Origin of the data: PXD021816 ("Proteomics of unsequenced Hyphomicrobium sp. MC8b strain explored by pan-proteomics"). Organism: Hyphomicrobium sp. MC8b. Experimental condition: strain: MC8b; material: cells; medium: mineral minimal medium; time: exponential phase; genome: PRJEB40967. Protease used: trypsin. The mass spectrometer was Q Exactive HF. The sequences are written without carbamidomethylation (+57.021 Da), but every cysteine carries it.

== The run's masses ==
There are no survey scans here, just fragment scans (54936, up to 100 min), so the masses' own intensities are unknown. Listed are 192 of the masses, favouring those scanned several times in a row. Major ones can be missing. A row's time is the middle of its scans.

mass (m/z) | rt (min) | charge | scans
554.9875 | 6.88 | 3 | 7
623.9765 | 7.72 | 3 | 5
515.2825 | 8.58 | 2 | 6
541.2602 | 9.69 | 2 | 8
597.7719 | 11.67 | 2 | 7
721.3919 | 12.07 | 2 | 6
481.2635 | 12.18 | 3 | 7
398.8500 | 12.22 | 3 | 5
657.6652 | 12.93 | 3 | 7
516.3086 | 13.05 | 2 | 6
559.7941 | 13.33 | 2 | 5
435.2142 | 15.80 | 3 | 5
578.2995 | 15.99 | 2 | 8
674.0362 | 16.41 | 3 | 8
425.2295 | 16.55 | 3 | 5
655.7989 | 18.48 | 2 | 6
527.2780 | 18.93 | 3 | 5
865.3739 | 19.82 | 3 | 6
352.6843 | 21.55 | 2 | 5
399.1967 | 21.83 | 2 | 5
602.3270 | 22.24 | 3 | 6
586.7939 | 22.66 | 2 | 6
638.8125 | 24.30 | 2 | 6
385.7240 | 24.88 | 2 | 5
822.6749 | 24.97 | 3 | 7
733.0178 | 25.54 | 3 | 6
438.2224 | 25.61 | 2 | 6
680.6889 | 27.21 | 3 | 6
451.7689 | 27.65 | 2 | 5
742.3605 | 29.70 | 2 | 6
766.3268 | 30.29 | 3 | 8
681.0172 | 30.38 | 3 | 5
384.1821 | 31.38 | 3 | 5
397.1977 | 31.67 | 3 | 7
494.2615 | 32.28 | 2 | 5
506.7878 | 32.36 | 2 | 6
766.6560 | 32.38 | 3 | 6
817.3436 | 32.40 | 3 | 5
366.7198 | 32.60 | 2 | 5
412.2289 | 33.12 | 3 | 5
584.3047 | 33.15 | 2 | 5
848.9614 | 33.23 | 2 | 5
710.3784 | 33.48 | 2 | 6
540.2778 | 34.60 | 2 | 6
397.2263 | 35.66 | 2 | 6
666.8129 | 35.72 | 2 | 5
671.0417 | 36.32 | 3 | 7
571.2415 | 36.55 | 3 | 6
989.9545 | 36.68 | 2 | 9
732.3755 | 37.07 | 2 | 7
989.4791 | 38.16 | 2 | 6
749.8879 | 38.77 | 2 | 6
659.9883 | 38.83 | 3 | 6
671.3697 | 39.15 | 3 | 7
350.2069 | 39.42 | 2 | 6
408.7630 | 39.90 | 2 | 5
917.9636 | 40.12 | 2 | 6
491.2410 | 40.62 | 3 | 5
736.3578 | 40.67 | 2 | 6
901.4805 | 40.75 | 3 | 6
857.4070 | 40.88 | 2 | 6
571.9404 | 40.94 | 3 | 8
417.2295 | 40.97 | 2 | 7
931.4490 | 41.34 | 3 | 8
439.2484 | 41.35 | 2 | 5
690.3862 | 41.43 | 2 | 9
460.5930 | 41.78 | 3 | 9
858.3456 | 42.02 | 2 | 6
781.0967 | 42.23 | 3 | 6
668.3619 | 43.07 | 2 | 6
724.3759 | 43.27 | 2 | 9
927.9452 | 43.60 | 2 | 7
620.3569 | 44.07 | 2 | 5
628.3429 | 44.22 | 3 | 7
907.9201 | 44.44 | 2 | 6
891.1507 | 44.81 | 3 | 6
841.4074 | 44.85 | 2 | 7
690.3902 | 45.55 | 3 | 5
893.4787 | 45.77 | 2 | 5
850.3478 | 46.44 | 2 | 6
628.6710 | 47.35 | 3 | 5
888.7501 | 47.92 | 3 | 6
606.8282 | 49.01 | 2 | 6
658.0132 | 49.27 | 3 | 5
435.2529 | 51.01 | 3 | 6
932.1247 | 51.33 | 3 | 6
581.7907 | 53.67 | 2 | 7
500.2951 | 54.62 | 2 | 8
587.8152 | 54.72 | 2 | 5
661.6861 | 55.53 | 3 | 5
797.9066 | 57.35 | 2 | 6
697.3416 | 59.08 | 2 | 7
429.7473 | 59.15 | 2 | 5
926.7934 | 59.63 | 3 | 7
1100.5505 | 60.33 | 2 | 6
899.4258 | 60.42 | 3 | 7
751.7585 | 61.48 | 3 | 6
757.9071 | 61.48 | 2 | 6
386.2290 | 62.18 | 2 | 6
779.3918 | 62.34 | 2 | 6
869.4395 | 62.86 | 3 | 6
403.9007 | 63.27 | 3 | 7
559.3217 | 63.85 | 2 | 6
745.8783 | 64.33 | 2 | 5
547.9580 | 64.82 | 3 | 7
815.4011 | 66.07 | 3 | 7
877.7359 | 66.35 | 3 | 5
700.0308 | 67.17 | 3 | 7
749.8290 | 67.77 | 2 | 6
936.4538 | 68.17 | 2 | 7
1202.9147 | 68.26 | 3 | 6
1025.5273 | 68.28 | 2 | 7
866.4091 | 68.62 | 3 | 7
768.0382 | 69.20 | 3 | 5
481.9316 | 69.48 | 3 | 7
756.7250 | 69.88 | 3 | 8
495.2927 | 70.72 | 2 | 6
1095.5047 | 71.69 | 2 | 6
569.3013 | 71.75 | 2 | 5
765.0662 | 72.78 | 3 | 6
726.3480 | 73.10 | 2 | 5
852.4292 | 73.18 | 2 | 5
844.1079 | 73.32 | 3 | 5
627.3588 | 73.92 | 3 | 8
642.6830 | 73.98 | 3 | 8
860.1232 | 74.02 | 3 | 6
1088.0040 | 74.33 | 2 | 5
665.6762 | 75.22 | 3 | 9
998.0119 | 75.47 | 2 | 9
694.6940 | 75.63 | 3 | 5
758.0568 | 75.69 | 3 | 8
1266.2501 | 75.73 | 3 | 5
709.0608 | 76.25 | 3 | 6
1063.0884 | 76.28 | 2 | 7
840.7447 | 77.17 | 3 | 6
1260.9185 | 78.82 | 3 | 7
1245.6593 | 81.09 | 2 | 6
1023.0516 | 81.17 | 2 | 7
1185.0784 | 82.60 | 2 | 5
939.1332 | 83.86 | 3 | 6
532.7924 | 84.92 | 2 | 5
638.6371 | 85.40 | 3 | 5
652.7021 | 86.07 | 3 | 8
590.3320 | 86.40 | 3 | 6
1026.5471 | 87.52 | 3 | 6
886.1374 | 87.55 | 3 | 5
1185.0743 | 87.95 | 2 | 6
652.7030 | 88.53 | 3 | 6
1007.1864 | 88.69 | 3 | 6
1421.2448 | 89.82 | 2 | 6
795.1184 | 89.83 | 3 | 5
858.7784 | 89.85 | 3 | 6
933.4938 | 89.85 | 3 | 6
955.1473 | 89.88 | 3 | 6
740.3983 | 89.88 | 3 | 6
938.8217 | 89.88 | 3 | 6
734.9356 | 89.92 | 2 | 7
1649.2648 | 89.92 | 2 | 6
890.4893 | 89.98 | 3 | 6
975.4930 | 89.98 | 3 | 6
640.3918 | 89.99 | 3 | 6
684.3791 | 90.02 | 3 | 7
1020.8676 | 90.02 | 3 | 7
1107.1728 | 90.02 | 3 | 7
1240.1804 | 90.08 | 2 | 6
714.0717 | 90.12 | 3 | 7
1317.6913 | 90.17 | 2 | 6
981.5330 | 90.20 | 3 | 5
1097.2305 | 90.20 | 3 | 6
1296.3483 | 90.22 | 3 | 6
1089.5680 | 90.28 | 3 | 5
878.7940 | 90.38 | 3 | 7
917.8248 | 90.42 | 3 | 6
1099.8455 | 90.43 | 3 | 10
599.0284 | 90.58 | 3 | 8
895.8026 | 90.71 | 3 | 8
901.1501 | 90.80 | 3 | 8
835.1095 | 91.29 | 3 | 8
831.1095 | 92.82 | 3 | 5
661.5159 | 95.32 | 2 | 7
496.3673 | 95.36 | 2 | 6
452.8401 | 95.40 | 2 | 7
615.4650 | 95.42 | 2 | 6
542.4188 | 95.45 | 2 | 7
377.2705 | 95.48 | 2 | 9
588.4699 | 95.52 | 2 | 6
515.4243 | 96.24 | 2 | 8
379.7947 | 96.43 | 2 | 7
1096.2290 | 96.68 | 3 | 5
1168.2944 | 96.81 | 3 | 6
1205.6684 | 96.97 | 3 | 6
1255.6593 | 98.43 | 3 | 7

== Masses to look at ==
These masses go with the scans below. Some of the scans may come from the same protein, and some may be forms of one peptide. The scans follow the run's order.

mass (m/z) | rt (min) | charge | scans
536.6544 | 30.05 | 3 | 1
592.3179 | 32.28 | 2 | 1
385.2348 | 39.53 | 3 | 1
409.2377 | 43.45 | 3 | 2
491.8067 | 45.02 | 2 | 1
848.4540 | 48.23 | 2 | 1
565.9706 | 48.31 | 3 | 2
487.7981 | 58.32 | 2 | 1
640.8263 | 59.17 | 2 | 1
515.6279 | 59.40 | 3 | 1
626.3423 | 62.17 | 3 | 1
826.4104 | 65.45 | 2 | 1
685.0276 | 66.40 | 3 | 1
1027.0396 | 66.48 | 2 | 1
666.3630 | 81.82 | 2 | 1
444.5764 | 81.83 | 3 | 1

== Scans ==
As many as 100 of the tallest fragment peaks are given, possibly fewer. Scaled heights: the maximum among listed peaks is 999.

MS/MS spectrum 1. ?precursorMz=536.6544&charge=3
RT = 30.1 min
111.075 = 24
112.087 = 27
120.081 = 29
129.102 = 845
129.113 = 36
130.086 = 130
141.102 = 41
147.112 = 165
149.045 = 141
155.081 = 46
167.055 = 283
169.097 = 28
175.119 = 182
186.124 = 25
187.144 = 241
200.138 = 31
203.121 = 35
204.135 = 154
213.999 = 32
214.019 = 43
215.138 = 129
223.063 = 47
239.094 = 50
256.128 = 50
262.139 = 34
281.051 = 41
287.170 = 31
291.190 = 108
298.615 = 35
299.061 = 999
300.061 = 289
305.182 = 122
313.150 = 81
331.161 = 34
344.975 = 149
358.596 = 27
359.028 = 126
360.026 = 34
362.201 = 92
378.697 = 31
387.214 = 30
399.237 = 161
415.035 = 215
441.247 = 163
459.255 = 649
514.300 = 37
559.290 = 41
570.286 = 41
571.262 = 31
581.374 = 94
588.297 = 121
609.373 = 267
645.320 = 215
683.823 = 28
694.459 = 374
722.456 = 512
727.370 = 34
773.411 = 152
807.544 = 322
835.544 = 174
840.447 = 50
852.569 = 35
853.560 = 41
Matches:
#1 LERPLLIKGEPGTGK - 99%
Source protein: MoxR-like ATPase (SAMN04488557_1162, A0A1I7N315, Hyphomicrobium facile)
Assigned peaks: 112.087 is immonium R-NH3, 129.102 is y1-H2O, 129.113 is immonium R, 130.086 is y1-NH3, 147.112 is y1, 186.124 is y2-H2O, 204.135 is y2, 215.138 is a2, 256.128 is int(PGT), 287.170 is y3-H2O, 305.182 is y3, 313.150 is int(PGTG), 362.201 is y4, 378.697 is y8-NH3^2, 387.214 is y8^2, 399.237 is b3, 441.247 is y5-H2O, 459.255 is y5, 570.286 is y6-H2O, 571.262 is y6-NH3, 581.374 is a5, 588.297 is y6, 609.373 is b5, 645.320 is y7, 694.459 is a6, 722.456 is b6, 773.411 is y8, 807.544 is a7, 835.544 is b7

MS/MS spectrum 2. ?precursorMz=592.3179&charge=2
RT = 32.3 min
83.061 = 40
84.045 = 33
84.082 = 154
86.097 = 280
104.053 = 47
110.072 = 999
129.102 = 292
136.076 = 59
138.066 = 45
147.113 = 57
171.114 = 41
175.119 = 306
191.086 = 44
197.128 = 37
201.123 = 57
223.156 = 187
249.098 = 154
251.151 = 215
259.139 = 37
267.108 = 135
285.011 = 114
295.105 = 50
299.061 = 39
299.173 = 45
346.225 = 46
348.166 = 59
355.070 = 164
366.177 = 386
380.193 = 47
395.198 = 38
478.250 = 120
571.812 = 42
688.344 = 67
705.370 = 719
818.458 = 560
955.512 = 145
Matches:
#1 VEHLLNAMTR - 85%
Source protein: Clp R domain-containing protein (SAMN04488557_2132, A0A1I7NGT6, Hyphomicrobium facile)
Assigned peaks: 84.045 is immonium E-H2O, 86.097 is immonium L/I, 104.053 is immonium M, 110.072 is immonium H, 175.119 is y1, 201.123 is a2, 223.156 is int(HL-CO), 249.098 is int(EH-H2O), 251.151 is int(HL), 259.139 is y2-NH3, 267.108 is int(EH), 299.173 is int(LNA), 348.166 is b3-H2O, 366.177 is b3, 380.193 is int(EHL), 478.250 is y4, 688.344 is y6-NH3, 705.370 is y6, 818.458 is y7, 955.512 is y8

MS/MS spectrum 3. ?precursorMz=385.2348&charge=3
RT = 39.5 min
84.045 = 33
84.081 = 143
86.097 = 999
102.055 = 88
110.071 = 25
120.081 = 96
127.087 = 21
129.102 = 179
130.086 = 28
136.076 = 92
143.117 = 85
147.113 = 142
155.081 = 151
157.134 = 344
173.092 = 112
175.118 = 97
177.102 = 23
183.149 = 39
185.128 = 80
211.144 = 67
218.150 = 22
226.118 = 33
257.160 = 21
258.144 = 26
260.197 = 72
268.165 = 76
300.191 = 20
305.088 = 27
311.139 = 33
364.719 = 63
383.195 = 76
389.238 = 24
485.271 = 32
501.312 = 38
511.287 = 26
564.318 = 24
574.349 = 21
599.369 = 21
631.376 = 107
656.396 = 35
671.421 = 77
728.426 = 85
Matches:
#1 ALAGLPGIDKAK - 70%
Source protein: glutamine--fructose-6-phosphate transaminase (isomerizing) (SAMN04488557_3087, A0A1I7NRR1, Hyphomicrobium facile), if the peptide is right
Assigned peaks: 84.081 is immonium K-NH3, 86.097 is immonium L/I, 127.087 is int(PG-CO), 129.102 is y1-H2O, 130.086 is y1-NH3, 147.113 is y1, 155.081 is int(PG), 157.134 is a2, 183.149 is int(LP-CO), 185.128 is b2, 211.144 is int(LP), 218.150 is y2, 268.165 is int(GLP), 364.719 is y7^2, 383.195 is int(PGID), 511.287 is int(PGIDK), 574.349 is y5, 631.376 is y6, 728.426 is y7

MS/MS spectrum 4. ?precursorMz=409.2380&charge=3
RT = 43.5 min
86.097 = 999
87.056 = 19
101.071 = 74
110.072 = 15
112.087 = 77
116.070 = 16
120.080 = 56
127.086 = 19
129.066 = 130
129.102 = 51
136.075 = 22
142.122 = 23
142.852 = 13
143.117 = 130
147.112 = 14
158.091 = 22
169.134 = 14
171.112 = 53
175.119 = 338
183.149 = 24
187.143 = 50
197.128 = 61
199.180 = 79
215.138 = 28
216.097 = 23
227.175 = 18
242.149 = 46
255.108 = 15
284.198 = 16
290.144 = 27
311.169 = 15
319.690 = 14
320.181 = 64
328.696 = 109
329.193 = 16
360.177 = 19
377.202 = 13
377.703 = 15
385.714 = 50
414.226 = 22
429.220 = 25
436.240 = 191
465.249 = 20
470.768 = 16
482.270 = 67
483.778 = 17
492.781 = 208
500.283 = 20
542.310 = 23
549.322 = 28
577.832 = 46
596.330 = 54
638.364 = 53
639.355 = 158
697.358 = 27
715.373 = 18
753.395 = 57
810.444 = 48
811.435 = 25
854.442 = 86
Matches:
#1 AGLLTNPLRDR - 99%
Source protein: Holliday junction branch migration complex subunit RuvB (ruvB, A0A1I7MZH9, Hyphomicrobium facile)
Assigned peaks: 86.097 is immonium L/I, 87.056 is immonium N, 101.071 is a2, 112.087 is immonium R-NH3, 129.066 is b2, 143.117 is int(GL-CO), 158.091 is y1-NH3, 171.112 is int(GL), 175.119 is y1, 187.143 is int(LT-CO), 197.128 is int(LT-H2O), 199.180 is int(LL-CO), 215.138 is int(LT), 216.097 is int(TN), 227.175 is int(LL), 242.149 is b3, 284.198 is int(GLL), 290.144 is y2, 319.690 is y5-H2O^2, 320.181 is y5-NH3^2, 328.696 is y5^2, 377.202 is y6-NH3^2, 385.714 is y6^2, 429.220 is y3-NH3, 436.240 is y7^2, 482.270 is int(PLRD), 483.778 is y8-H2O^2, 492.781 is y8^2, 542.310 is y4-NH3, 549.322 is y9^2, 577.832 is y10^2, 638.364 is y5-H2O, 639.355 is y5-NH3, 753.395 is y6-NH3, 854.442 is y7-NH3

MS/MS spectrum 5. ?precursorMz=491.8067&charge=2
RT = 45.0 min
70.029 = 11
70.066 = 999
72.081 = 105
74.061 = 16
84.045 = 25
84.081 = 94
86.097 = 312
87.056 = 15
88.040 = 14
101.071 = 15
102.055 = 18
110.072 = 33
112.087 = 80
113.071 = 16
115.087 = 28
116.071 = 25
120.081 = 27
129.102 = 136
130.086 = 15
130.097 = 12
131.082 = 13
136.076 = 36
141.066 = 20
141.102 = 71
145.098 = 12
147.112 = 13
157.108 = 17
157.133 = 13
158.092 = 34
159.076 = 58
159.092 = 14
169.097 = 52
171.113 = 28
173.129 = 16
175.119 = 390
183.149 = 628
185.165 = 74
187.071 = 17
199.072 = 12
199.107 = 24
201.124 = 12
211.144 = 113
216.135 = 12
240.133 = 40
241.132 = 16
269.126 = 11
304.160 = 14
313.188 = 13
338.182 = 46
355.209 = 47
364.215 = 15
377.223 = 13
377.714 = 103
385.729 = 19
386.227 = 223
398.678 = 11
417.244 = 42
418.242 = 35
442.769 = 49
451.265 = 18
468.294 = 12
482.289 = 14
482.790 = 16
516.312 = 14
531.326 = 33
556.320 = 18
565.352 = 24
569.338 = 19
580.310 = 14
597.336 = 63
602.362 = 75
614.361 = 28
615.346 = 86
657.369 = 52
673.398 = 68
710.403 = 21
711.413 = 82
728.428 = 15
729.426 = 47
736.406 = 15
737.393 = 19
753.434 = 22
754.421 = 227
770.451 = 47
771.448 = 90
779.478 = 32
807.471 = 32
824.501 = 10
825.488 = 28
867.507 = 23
Matches:
#1 VIPAALSGVR - 85%
Assigned peaks: 70.066 is immonium P, 72.081 is immonium V, 86.097 is immonium L/I, 112.087 is immonium R-NH3, 157.108 is y1-H2O, 158.092 is y1-NH3, 175.119 is y1, 185.165 is a2, 240.133 is int(PAA), 385.729 is y8^2, 418.242 is y4, 531.326 is y5, 602.362 is y6, 673.398 is y7, 770.451 is y8

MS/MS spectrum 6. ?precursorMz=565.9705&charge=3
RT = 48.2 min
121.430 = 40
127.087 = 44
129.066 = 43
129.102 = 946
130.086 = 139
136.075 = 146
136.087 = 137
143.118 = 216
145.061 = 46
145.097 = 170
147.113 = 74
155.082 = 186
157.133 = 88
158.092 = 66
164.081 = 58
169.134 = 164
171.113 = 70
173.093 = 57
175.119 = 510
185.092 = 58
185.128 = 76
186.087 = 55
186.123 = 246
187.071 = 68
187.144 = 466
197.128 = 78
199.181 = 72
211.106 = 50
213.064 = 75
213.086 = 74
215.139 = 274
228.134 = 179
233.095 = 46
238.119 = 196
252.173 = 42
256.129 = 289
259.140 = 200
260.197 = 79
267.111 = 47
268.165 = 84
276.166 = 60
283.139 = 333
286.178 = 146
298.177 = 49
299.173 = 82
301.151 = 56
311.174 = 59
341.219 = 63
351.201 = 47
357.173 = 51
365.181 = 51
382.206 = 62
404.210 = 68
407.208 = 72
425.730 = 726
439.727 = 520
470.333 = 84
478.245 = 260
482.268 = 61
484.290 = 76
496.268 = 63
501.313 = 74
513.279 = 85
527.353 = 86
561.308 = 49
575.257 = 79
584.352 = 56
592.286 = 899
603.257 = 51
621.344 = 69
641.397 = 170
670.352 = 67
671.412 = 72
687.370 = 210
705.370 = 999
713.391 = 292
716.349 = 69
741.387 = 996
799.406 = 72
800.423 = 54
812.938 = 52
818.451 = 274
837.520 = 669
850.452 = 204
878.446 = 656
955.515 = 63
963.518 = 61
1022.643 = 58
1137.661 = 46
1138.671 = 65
Relative to scan 2, this peptide measures about 512.27 Da heavier. Recurring here: that scan's y1, y4, y6, y7 and y8. Moved by the same mass: scan 2's b3 to 878.446 (b8 here).
Matches:
#1 AGEVRVEHLLNAMTR - 99%
Source protein: a variant or close relative of Clp R domain-containing protein (SAMN04488557_2132, A0A1I7NGT6, Hyphomicrobium facile)
Assigned peaks: 129.066 is b2, 158.092 is y1-NH3, 175.119 is y1, 259.140 is y2-NH3, 276.166 is y2, 299.173 is int(LNA), 341.219 is int(LLN), 357.173 is b4, 407.208 is y3, 439.727 is b8^2, 478.245 is y4, 484.290 is int(EVRV), 496.268 is b9^2, 513.279 is b5, 575.257 is y5-NH3, 592.286 is y5, 687.370 is y6-H2O, 705.370 is y6, 713.391 is a7, 741.387 is b7, 812.938 is y14^2, 818.451 is y7, 850.452 is a8, 878.446 is b8, 955.515 is y8

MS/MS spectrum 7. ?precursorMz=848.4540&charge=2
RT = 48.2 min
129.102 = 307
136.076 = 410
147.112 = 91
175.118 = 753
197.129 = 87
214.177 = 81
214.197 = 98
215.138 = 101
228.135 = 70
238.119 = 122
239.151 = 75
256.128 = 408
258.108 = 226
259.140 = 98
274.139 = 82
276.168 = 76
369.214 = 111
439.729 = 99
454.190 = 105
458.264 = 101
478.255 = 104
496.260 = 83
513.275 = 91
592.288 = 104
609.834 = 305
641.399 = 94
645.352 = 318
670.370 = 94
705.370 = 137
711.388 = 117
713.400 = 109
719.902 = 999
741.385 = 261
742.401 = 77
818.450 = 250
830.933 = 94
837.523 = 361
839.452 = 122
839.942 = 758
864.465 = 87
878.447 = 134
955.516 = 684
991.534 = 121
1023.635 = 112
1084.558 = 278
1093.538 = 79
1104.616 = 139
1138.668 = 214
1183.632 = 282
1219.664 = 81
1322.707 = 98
The same neutral mass as scan 6, in a different charge state and at about the same time. Shared peaks include scan 6's b8, b8^2, y1, y2, y5, y6, y7 and y8.
Matches:
#1 AGEVRVEHLLNAMTR - 99%
Source protein: a variant or close relative of Clp R domain-containing protein (SAMN04488557_2132, A0A1I7NGT6, Hyphomicrobium facile)
Assigned peaks: 175.118 is y1, 228.135 is int(LN), 258.108 is b3, 259.140 is y2-NH3, 276.168 is y2, 439.729 is b8^2, 478.255 is y8^2, 513.275 is b5, 592.288 is y5, 609.834 is b11^2, 645.352 is b12^2, 670.370 is y11^2, 705.370 is y6, 711.388 is y12-NH3^2, 713.400 is a7, 719.902 is y12^2, 741.385 is b7, 818.450 is y7, 839.452 is precursor-H2O^2, 839.942 is precursor-NH3^2, 878.447 is b8, 955.516 is y8, 991.534 is b9, 1084.558 is y9, 1104.616 is b10, 1183.632 is y10, 1322.707 is y11-NH3

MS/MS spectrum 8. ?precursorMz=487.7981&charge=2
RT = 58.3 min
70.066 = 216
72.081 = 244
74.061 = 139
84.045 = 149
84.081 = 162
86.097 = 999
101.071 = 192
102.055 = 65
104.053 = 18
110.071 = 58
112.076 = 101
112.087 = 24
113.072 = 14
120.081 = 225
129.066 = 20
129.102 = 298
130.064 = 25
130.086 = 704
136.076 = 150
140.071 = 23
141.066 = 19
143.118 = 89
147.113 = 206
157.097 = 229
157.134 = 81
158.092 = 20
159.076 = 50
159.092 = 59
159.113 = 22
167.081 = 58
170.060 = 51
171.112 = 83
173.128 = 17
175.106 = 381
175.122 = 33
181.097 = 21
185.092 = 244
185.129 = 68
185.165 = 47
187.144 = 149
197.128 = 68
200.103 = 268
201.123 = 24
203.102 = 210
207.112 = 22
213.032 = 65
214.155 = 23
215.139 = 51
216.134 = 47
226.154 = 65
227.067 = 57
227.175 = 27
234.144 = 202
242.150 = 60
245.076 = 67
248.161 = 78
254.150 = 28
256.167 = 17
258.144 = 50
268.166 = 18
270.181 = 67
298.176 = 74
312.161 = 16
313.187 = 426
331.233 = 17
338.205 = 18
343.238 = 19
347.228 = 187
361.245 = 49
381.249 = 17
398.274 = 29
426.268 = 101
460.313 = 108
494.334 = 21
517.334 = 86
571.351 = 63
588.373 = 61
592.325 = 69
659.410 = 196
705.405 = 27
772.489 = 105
Matches:
#1 TTLAQILSK - 99%
Source protein: Holliday junction branch migration complex subunit RuvB (ruvB, A0A1I7MZH9, Hyphomicrobium facile)
Assigned peaks: 74.061 is a1, 84.045 is immonium Q-NH3, 84.081 is immonium K-NH3, 86.097 is immonium L/I, 101.071 is immonium Q, 129.102 is y1-H2O, 130.086 is y1-NH3, 147.113 is y1, 157.134 is int(LA-CO), 173.128 is int(LS-CO), 175.106 is a2, 185.092 is b2-H2O, 185.129 is int(LA), 187.144 is int(TL-CO), 197.128 is int(TL-H2O), 200.103 is int(AQ), 201.123 is int(LS), 203.102 is b2, 214.155 is int(QI-CO), 215.139 is int(TL), 216.134 is y2-H2O, 227.175 is int(IL), 234.144 is y2, 242.150 is int(QI), 298.176 is b3-H2O, 313.187 is int(LAQ), 347.228 is y3, 426.268 is int(LAQI), 460.313 is y4, 571.351 is y5-NH3, 588.373 is y5, 659.410 is y6, 772.489 is y7

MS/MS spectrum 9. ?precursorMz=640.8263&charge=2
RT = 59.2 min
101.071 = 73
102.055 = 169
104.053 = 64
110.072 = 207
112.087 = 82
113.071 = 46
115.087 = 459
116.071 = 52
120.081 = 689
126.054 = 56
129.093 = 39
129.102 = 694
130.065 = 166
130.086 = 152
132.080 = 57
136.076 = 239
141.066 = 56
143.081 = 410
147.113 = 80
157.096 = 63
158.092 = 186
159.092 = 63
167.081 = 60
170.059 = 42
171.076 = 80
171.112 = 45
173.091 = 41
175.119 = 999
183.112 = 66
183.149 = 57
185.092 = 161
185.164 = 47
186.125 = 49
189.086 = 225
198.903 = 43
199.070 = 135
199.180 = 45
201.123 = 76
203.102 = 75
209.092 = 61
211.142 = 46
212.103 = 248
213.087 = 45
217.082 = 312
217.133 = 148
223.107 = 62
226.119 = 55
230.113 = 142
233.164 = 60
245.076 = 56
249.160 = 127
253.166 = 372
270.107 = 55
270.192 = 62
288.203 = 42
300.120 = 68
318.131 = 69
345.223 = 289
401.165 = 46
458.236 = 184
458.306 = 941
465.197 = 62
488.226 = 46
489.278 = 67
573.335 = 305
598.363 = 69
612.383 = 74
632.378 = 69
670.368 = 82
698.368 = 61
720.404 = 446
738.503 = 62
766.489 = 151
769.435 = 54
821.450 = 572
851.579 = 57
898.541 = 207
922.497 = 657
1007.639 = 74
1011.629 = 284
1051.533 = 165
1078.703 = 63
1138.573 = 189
Matches: no peptide assigned

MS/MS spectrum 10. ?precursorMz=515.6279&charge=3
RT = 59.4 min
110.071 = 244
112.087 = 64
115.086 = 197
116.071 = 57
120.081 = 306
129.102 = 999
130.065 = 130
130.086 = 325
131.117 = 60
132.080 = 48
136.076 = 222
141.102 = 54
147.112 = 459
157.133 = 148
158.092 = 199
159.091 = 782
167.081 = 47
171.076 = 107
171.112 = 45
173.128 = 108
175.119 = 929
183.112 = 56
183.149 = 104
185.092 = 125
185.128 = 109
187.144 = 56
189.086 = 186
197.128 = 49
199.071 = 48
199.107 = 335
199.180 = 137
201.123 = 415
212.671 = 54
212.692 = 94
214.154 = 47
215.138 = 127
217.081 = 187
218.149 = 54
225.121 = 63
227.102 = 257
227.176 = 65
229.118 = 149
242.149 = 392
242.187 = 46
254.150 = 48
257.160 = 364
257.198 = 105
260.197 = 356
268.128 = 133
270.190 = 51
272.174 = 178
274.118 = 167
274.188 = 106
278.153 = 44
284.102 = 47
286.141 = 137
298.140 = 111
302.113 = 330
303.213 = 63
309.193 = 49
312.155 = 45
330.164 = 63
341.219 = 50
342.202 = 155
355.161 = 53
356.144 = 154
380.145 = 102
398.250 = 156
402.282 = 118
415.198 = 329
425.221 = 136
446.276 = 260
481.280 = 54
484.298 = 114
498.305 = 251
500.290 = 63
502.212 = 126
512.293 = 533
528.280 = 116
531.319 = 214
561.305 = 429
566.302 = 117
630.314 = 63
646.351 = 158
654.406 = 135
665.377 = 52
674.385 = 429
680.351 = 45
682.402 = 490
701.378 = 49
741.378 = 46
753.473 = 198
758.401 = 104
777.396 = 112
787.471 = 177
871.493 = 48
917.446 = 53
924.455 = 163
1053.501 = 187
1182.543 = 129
Matches:
#1 KKPSTSELLDWLK - 99%
Source protein: MoxR-like ATPase (SAMN04488557_1162, A0A1I7N315, Hyphomicrobium facile)
Assigned peaks: 129.102 is b2^2, 130.086 is y1-NH3, 147.112 is y1, 159.091 is immonium W, 242.187 is y2-H2O, 257.198 is b2, 260.197 is y2, 268.128 is int(PST-H2O), 286.141 is int(PST), 312.155 is int(SEL-H2O), 330.164 is int(SEL), 342.202 is int(LLD), 415.198 is int(LDW), 446.276 is y3, 502.212 is int(PSTSE), 528.280 is int(LLDW), 561.305 is y4, 674.385 is y5, 741.378 is b7-NH3, 758.401 is b7, 787.471 is y6, 871.493 is b8

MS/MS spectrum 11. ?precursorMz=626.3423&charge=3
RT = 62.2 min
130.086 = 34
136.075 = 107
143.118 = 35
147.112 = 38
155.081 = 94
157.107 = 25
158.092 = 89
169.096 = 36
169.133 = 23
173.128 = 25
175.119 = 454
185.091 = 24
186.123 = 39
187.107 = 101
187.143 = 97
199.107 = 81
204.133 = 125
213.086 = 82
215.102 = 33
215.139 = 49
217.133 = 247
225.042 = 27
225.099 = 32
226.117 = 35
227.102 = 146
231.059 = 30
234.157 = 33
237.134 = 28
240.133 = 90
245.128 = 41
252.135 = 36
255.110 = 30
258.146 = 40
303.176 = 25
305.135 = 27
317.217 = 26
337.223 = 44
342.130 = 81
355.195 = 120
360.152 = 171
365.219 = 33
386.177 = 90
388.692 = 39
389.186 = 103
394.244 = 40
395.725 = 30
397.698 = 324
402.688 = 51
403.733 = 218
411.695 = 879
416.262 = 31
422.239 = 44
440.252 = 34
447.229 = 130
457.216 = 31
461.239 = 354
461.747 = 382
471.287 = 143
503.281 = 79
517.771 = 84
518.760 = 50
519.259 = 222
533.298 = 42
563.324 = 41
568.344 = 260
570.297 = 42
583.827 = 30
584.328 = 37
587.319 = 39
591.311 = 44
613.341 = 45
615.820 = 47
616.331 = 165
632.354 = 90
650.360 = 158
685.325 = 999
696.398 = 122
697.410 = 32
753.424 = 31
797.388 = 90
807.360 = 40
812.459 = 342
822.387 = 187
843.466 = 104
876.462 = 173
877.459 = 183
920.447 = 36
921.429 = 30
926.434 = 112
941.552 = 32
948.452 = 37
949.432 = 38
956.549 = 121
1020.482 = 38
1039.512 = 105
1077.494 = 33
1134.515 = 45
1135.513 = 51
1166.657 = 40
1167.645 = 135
Matches:
#1 GRGDALDHVLFAGPPGLGK - 99%
Source protein: Holliday junction branch migration complex subunit RuvB (ruvB, A0A1I7MZH9, Hyphomicrobium facile)
Assigned peaks: 130.086 is y1-NH3, 147.112 is y1, 186.123 is y2-H2O, 187.107 is y2-NH3, 204.133 is y2, 226.117 is int(AGP), 252.135 is int(GPP), 317.217 is y3, 365.219 is int(PPGL), 386.177 is b4, 402.688 is b8-H2O^2, 411.695 is b8^2, 422.239 is y9^2, 457.216 is b5, 471.287 is y5, 517.771 is b10^2, 568.344 is y6, 570.297 is b6, 591.311 is b11^2, 685.325 is b7, 696.398 is y8, 822.387 is b8, 843.466 is y9, 956.549 is y10

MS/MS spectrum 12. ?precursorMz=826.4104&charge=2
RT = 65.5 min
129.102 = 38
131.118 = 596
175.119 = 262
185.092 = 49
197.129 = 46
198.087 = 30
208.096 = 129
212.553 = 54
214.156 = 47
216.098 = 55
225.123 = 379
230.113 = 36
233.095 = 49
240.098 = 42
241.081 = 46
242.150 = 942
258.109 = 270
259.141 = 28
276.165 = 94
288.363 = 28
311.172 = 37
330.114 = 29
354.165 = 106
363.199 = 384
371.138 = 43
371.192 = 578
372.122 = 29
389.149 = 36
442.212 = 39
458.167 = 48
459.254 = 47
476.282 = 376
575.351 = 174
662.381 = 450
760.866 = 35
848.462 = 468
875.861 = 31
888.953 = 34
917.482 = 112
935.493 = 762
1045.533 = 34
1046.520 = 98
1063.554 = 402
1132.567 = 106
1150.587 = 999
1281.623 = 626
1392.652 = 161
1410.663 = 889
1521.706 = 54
Matches:
#1 LQEMSQSW(ox)AVLSTR - 99%
Source protein: Clp R domain-containing protein (SAMN04488557_2132, A0A1I7NGT6, Hyphomicrobium facile)
Assigned peaks: 175.119 is y1, 198.087 is int(SQ-H2O), 214.156 is a2, 216.098 is int(SQ), 225.123 is b2-NH3, 230.113 is int(QE-CO), 240.098 is int(QE-H2O), 242.150 is b2, 258.109 is int(QE), 259.141 is y2-NH3, 276.165 is y2, 354.165 is b3-NH3, 363.199 is y3, 371.138 is int(QEM-H2O), 371.192 is b3, 389.149 is int(QEM), 459.254 is y4-NH3, 476.282 is y4, 575.351 is y5, 760.866 is y13-H2O^2, 848.462 is y7, 917.482 is y8-H2O, 935.493 is y8, 1045.533 is y9-H2O, 1046.520 is y9-NH3, 1063.554 is y9, 1132.567 is y10-H2O, 1150.587 is y10, 1281.623 is y11, 1392.652 is y12-H2O, 1410.663 is y12, 1521.706 is y13-NH3

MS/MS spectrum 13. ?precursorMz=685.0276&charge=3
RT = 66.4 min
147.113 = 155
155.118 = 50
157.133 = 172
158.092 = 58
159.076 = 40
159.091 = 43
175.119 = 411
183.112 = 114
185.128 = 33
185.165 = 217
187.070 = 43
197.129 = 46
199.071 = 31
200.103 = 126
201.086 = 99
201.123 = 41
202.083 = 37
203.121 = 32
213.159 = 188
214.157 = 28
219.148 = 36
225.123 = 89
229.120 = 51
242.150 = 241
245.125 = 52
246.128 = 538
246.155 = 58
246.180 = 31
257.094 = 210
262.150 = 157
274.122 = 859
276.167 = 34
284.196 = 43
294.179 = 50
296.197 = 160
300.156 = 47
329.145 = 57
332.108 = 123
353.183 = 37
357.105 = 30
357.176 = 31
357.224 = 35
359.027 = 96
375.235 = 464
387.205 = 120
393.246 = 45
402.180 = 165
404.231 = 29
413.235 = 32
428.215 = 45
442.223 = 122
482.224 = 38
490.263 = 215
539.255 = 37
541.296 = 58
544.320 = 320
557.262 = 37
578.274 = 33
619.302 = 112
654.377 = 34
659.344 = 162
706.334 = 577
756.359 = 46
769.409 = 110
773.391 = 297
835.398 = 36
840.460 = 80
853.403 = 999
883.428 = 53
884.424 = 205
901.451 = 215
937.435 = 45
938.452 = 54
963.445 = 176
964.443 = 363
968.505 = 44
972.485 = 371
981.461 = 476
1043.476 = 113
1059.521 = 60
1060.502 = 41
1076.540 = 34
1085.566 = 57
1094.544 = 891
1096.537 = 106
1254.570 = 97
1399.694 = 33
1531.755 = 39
Matches:
#1 LVAEQLDAQLAQNDANLAR - 99%
Source protein: RND family efflux transporter, MFP subunit (SAMN04488557_2891, A0A1I7NQG0, Hyphomicrobium facile)
Assigned peaks: 158.092 is y1-NH3, 175.119 is y1, 185.165 is a2, 213.159 is b2, 246.155 is y2, 284.196 is b3, 300.156 is int(VAE), 329.145 is int(AEQ), 357.176 is int(QLD), 387.205 is y7^2, 413.235 is b4, 428.215 is int(VAEQ), 442.223 is y8-H2O^2, 541.296 is b5, 544.320 is y5, 654.377 is b6, 659.344 is y6, 756.359 is y7-NH3, 769.409 is b7, 773.391 is y7, 840.460 is b8, 883.428 is y8-H2O, 884.424 is y8-NH3, 901.451 is y8, 968.505 is b9, 972.485 is y9, 1085.566 is y10, 1399.694 is y13

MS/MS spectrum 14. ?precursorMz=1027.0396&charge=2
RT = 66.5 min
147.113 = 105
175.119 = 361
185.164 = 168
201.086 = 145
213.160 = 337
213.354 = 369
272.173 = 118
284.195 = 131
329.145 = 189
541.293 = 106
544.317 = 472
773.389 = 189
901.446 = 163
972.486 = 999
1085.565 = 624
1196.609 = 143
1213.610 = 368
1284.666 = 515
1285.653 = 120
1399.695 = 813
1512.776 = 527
The same neutral mass as scan 13, in a different charge state and at about the same time. Recurring here: scan 13's b5, y1, y5, y7, y8, y9, y10 and y13.
Matches:
#1 LVAEQLDAQLAQNDANLAR - 99%
Source protein: RND family efflux transporter, MFP subunit (SAMN04488557_2891, A0A1I7NQG0, Hyphomicrobium facile)
Assigned peaks: 175.119 is y1, 185.164 is a2, 201.086 is int(AE), 213.160 is b2, 284.195 is b3, 329.145 is int(AEQ), 541.293 is b5, 544.317 is y5, 773.389 is y7, 901.446 is y8, 972.486 is y9, 1085.565 is y10, 1196.609 is y11-NH3, 1213.610 is y11, 1284.666 is y12, 1399.695 is y13, 1512.776 is y14

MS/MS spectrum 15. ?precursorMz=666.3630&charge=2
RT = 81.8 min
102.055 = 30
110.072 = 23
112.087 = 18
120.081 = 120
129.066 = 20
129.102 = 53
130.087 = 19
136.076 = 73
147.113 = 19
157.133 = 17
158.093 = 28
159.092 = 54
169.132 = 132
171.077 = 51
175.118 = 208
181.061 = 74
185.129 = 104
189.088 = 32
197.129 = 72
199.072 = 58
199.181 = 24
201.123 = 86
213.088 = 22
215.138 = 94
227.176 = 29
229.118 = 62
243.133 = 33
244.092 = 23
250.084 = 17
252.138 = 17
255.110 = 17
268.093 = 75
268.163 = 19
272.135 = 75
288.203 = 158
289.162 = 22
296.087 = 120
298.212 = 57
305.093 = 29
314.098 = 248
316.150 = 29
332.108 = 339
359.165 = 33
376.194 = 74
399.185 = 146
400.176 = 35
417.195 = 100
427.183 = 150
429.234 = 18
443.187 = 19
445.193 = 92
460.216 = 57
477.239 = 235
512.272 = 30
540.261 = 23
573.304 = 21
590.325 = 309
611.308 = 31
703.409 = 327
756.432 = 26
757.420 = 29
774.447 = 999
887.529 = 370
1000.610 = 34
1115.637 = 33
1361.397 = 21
Matches:
#1 ESDLLALLTNSR - 98%
Assigned peaks: 102.055 is a1, 112.087 is immonium R-NH3, 157.133 is int(LA-CO), 158.093 is y1-NH3, 175.118 is y1, 185.129 is int(LA), 189.088 is a2, 197.129 is int(LT-H2O), 199.072 is b2-H2O, 199.181 is int(LL-CO), 201.123 is int(DL-CO), 215.138 is int(LT), 227.176 is int(LL), 229.118 is int(DL), 298.212 is int(LLA), 314.098 is b3-H2O, 316.150 is int(SDL), 332.108 is b3, 359.165 is y3-NH3, 376.194 is y3, 417.195 is a4, 427.183 is b4-H2O, 429.234 is int(SDLL), 445.193 is b4, 460.216 is y4-NH3, 477.239 is y4, 540.261 is b5-H2O, 573.304 is y5-NH3, 590.325 is y5, 611.308 is b6-H2O, 703.409 is y6, 756.432 is y7-H2O, 757.420 is y7-NH3, 774.447 is y7, 887.529 is y8, 1000.610 is y9, 1115.637 is y10

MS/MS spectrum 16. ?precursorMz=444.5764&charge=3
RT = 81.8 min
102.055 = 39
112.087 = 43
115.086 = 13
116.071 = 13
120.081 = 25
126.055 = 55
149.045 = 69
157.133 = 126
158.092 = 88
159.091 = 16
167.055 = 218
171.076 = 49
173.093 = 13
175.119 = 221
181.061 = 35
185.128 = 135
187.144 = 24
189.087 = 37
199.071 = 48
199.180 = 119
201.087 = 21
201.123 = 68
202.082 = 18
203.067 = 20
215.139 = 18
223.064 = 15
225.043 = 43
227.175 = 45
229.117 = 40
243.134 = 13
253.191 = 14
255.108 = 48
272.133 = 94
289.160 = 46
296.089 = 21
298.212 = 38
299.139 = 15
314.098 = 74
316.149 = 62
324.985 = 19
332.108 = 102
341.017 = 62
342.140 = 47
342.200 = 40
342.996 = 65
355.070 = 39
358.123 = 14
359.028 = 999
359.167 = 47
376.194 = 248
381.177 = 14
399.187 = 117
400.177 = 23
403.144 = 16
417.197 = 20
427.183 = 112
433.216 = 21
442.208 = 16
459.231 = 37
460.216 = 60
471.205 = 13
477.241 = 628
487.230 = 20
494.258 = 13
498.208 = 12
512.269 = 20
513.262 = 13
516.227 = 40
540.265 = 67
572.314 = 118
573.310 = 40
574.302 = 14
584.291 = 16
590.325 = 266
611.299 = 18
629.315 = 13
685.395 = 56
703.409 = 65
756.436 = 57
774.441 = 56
The same neutral mass as scan 15, at another charge and at about the same time. The peaks in common include that scan's b3, y1, y3, y4, y5, y6 and y7.
Matches:
#1 ESDLLALLTNSR - 98%
Assigned peaks: 102.055 is a1, 112.087 is immonium R-NH3, 157.133 is int(LA-CO), 158.092 is y1-NH3, 175.119 is y1, 185.128 is int(LA), 187.144 is int(LT-CO), 189.087 is a2, 199.071 is b2-H2O, 199.180 is int(LL-CO), 201.123 is int(DL-CO), 202.082 is int(NS), 203.067 is int(SD), 215.139 is int(LT), 227.175 is int(LL), 229.117 is int(DL), 298.212 is int(LLA), 314.098 is b3-H2O, 316.149 is int(SDL), 332.108 is b3, 342.200 is int(DLL), 359.167 is y3-NH3, 376.194 is y3, 427.183 is b4-H2O, 459.231 is y4-H2O, 460.216 is y4-NH3, 477.241 is y4, 540.265 is b5-H2O, 572.314 is y5-H2O, 590.325 is y5, 611.299 is b6-H2O, 629.315 is b6, 685.395 is y6-H2O, 703.409 is y6, 756.436 is y7-H2O, 774.441 is y7

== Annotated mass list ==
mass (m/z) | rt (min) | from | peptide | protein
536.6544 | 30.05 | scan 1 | LERPLLIKGEPGTGK | MoxR-like ATPase (A0A1I7N315)
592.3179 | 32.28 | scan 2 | VEHLLNAMTR | Clp R domain-containing protein (A0A1I7NGT6)
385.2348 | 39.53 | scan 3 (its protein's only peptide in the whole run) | ALAGLPGIDKAK (uncertain) | glutamine--fructose-6-phosphate transaminase (isomerizing) (A0A1I7NRR1), if the peptide is right (rests on one peptide)
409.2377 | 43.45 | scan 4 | AGLLTNPLRDR | ruvB
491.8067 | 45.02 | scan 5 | VIPAALSGVR | -
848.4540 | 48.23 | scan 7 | AGEVRVEHLLNAMTR | a variant or close relative of Clp R domain-containing protein (A0A1I7NGT6)
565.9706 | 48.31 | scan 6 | AGEVRVEHLLNAMTR | a variant or close relative of Clp R domain-containing protein (A0A1I7NGT6)
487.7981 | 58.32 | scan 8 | TTLAQILSK | ruvB
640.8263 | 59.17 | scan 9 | unknown | -
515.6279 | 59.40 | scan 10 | KKPSTSELLDWLK | MoxR-like ATPase (A0A1I7N315)
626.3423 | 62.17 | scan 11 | GRGDALDHVLFAGPPGLGK | ruvB
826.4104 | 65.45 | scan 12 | LQEMSQSW(ox)AVLSTR | Clp R domain-containing protein (A0A1I7NGT6)
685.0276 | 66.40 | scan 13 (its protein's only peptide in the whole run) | LVAEQLDAQLAQNDANLAR | RND family efflux transporter, MFP subunit (A0A1I7NQG0) (rests on one peptide)
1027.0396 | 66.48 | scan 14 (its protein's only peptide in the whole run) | LVAEQLDAQLAQNDANLAR | RND family efflux transporter, MFP subunit (A0A1I7NQG0) (rests on one peptide)
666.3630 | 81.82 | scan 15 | ESDLLALLTNSR | -
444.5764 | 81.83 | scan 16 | ESDLLALLTNSR | -

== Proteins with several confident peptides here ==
- Scans 1 and 10: 2 peptides of MoxR-like ATPase (SAMN04488557_1162, A0A1I7N315, Hyphomicrobium facile). These scans cover residues 25-39 and 219-231 of its 281 residues.
- Scans 2, 6, 7 and 12: 3 peptides of Clp R domain-containing protein (SAMN04488557_2132, A0A1I7NGT6, Hyphomicrobium facile) or of its close relatives.
- Scans 4, 8 and 11: 3 peptides of Holliday junction branch migration complex subunit RuvB (ruvB, A0A1I7MZH9, Hyphomicrobium facile). These scans cover residues 47-74 and 161-171 of its 348 residues.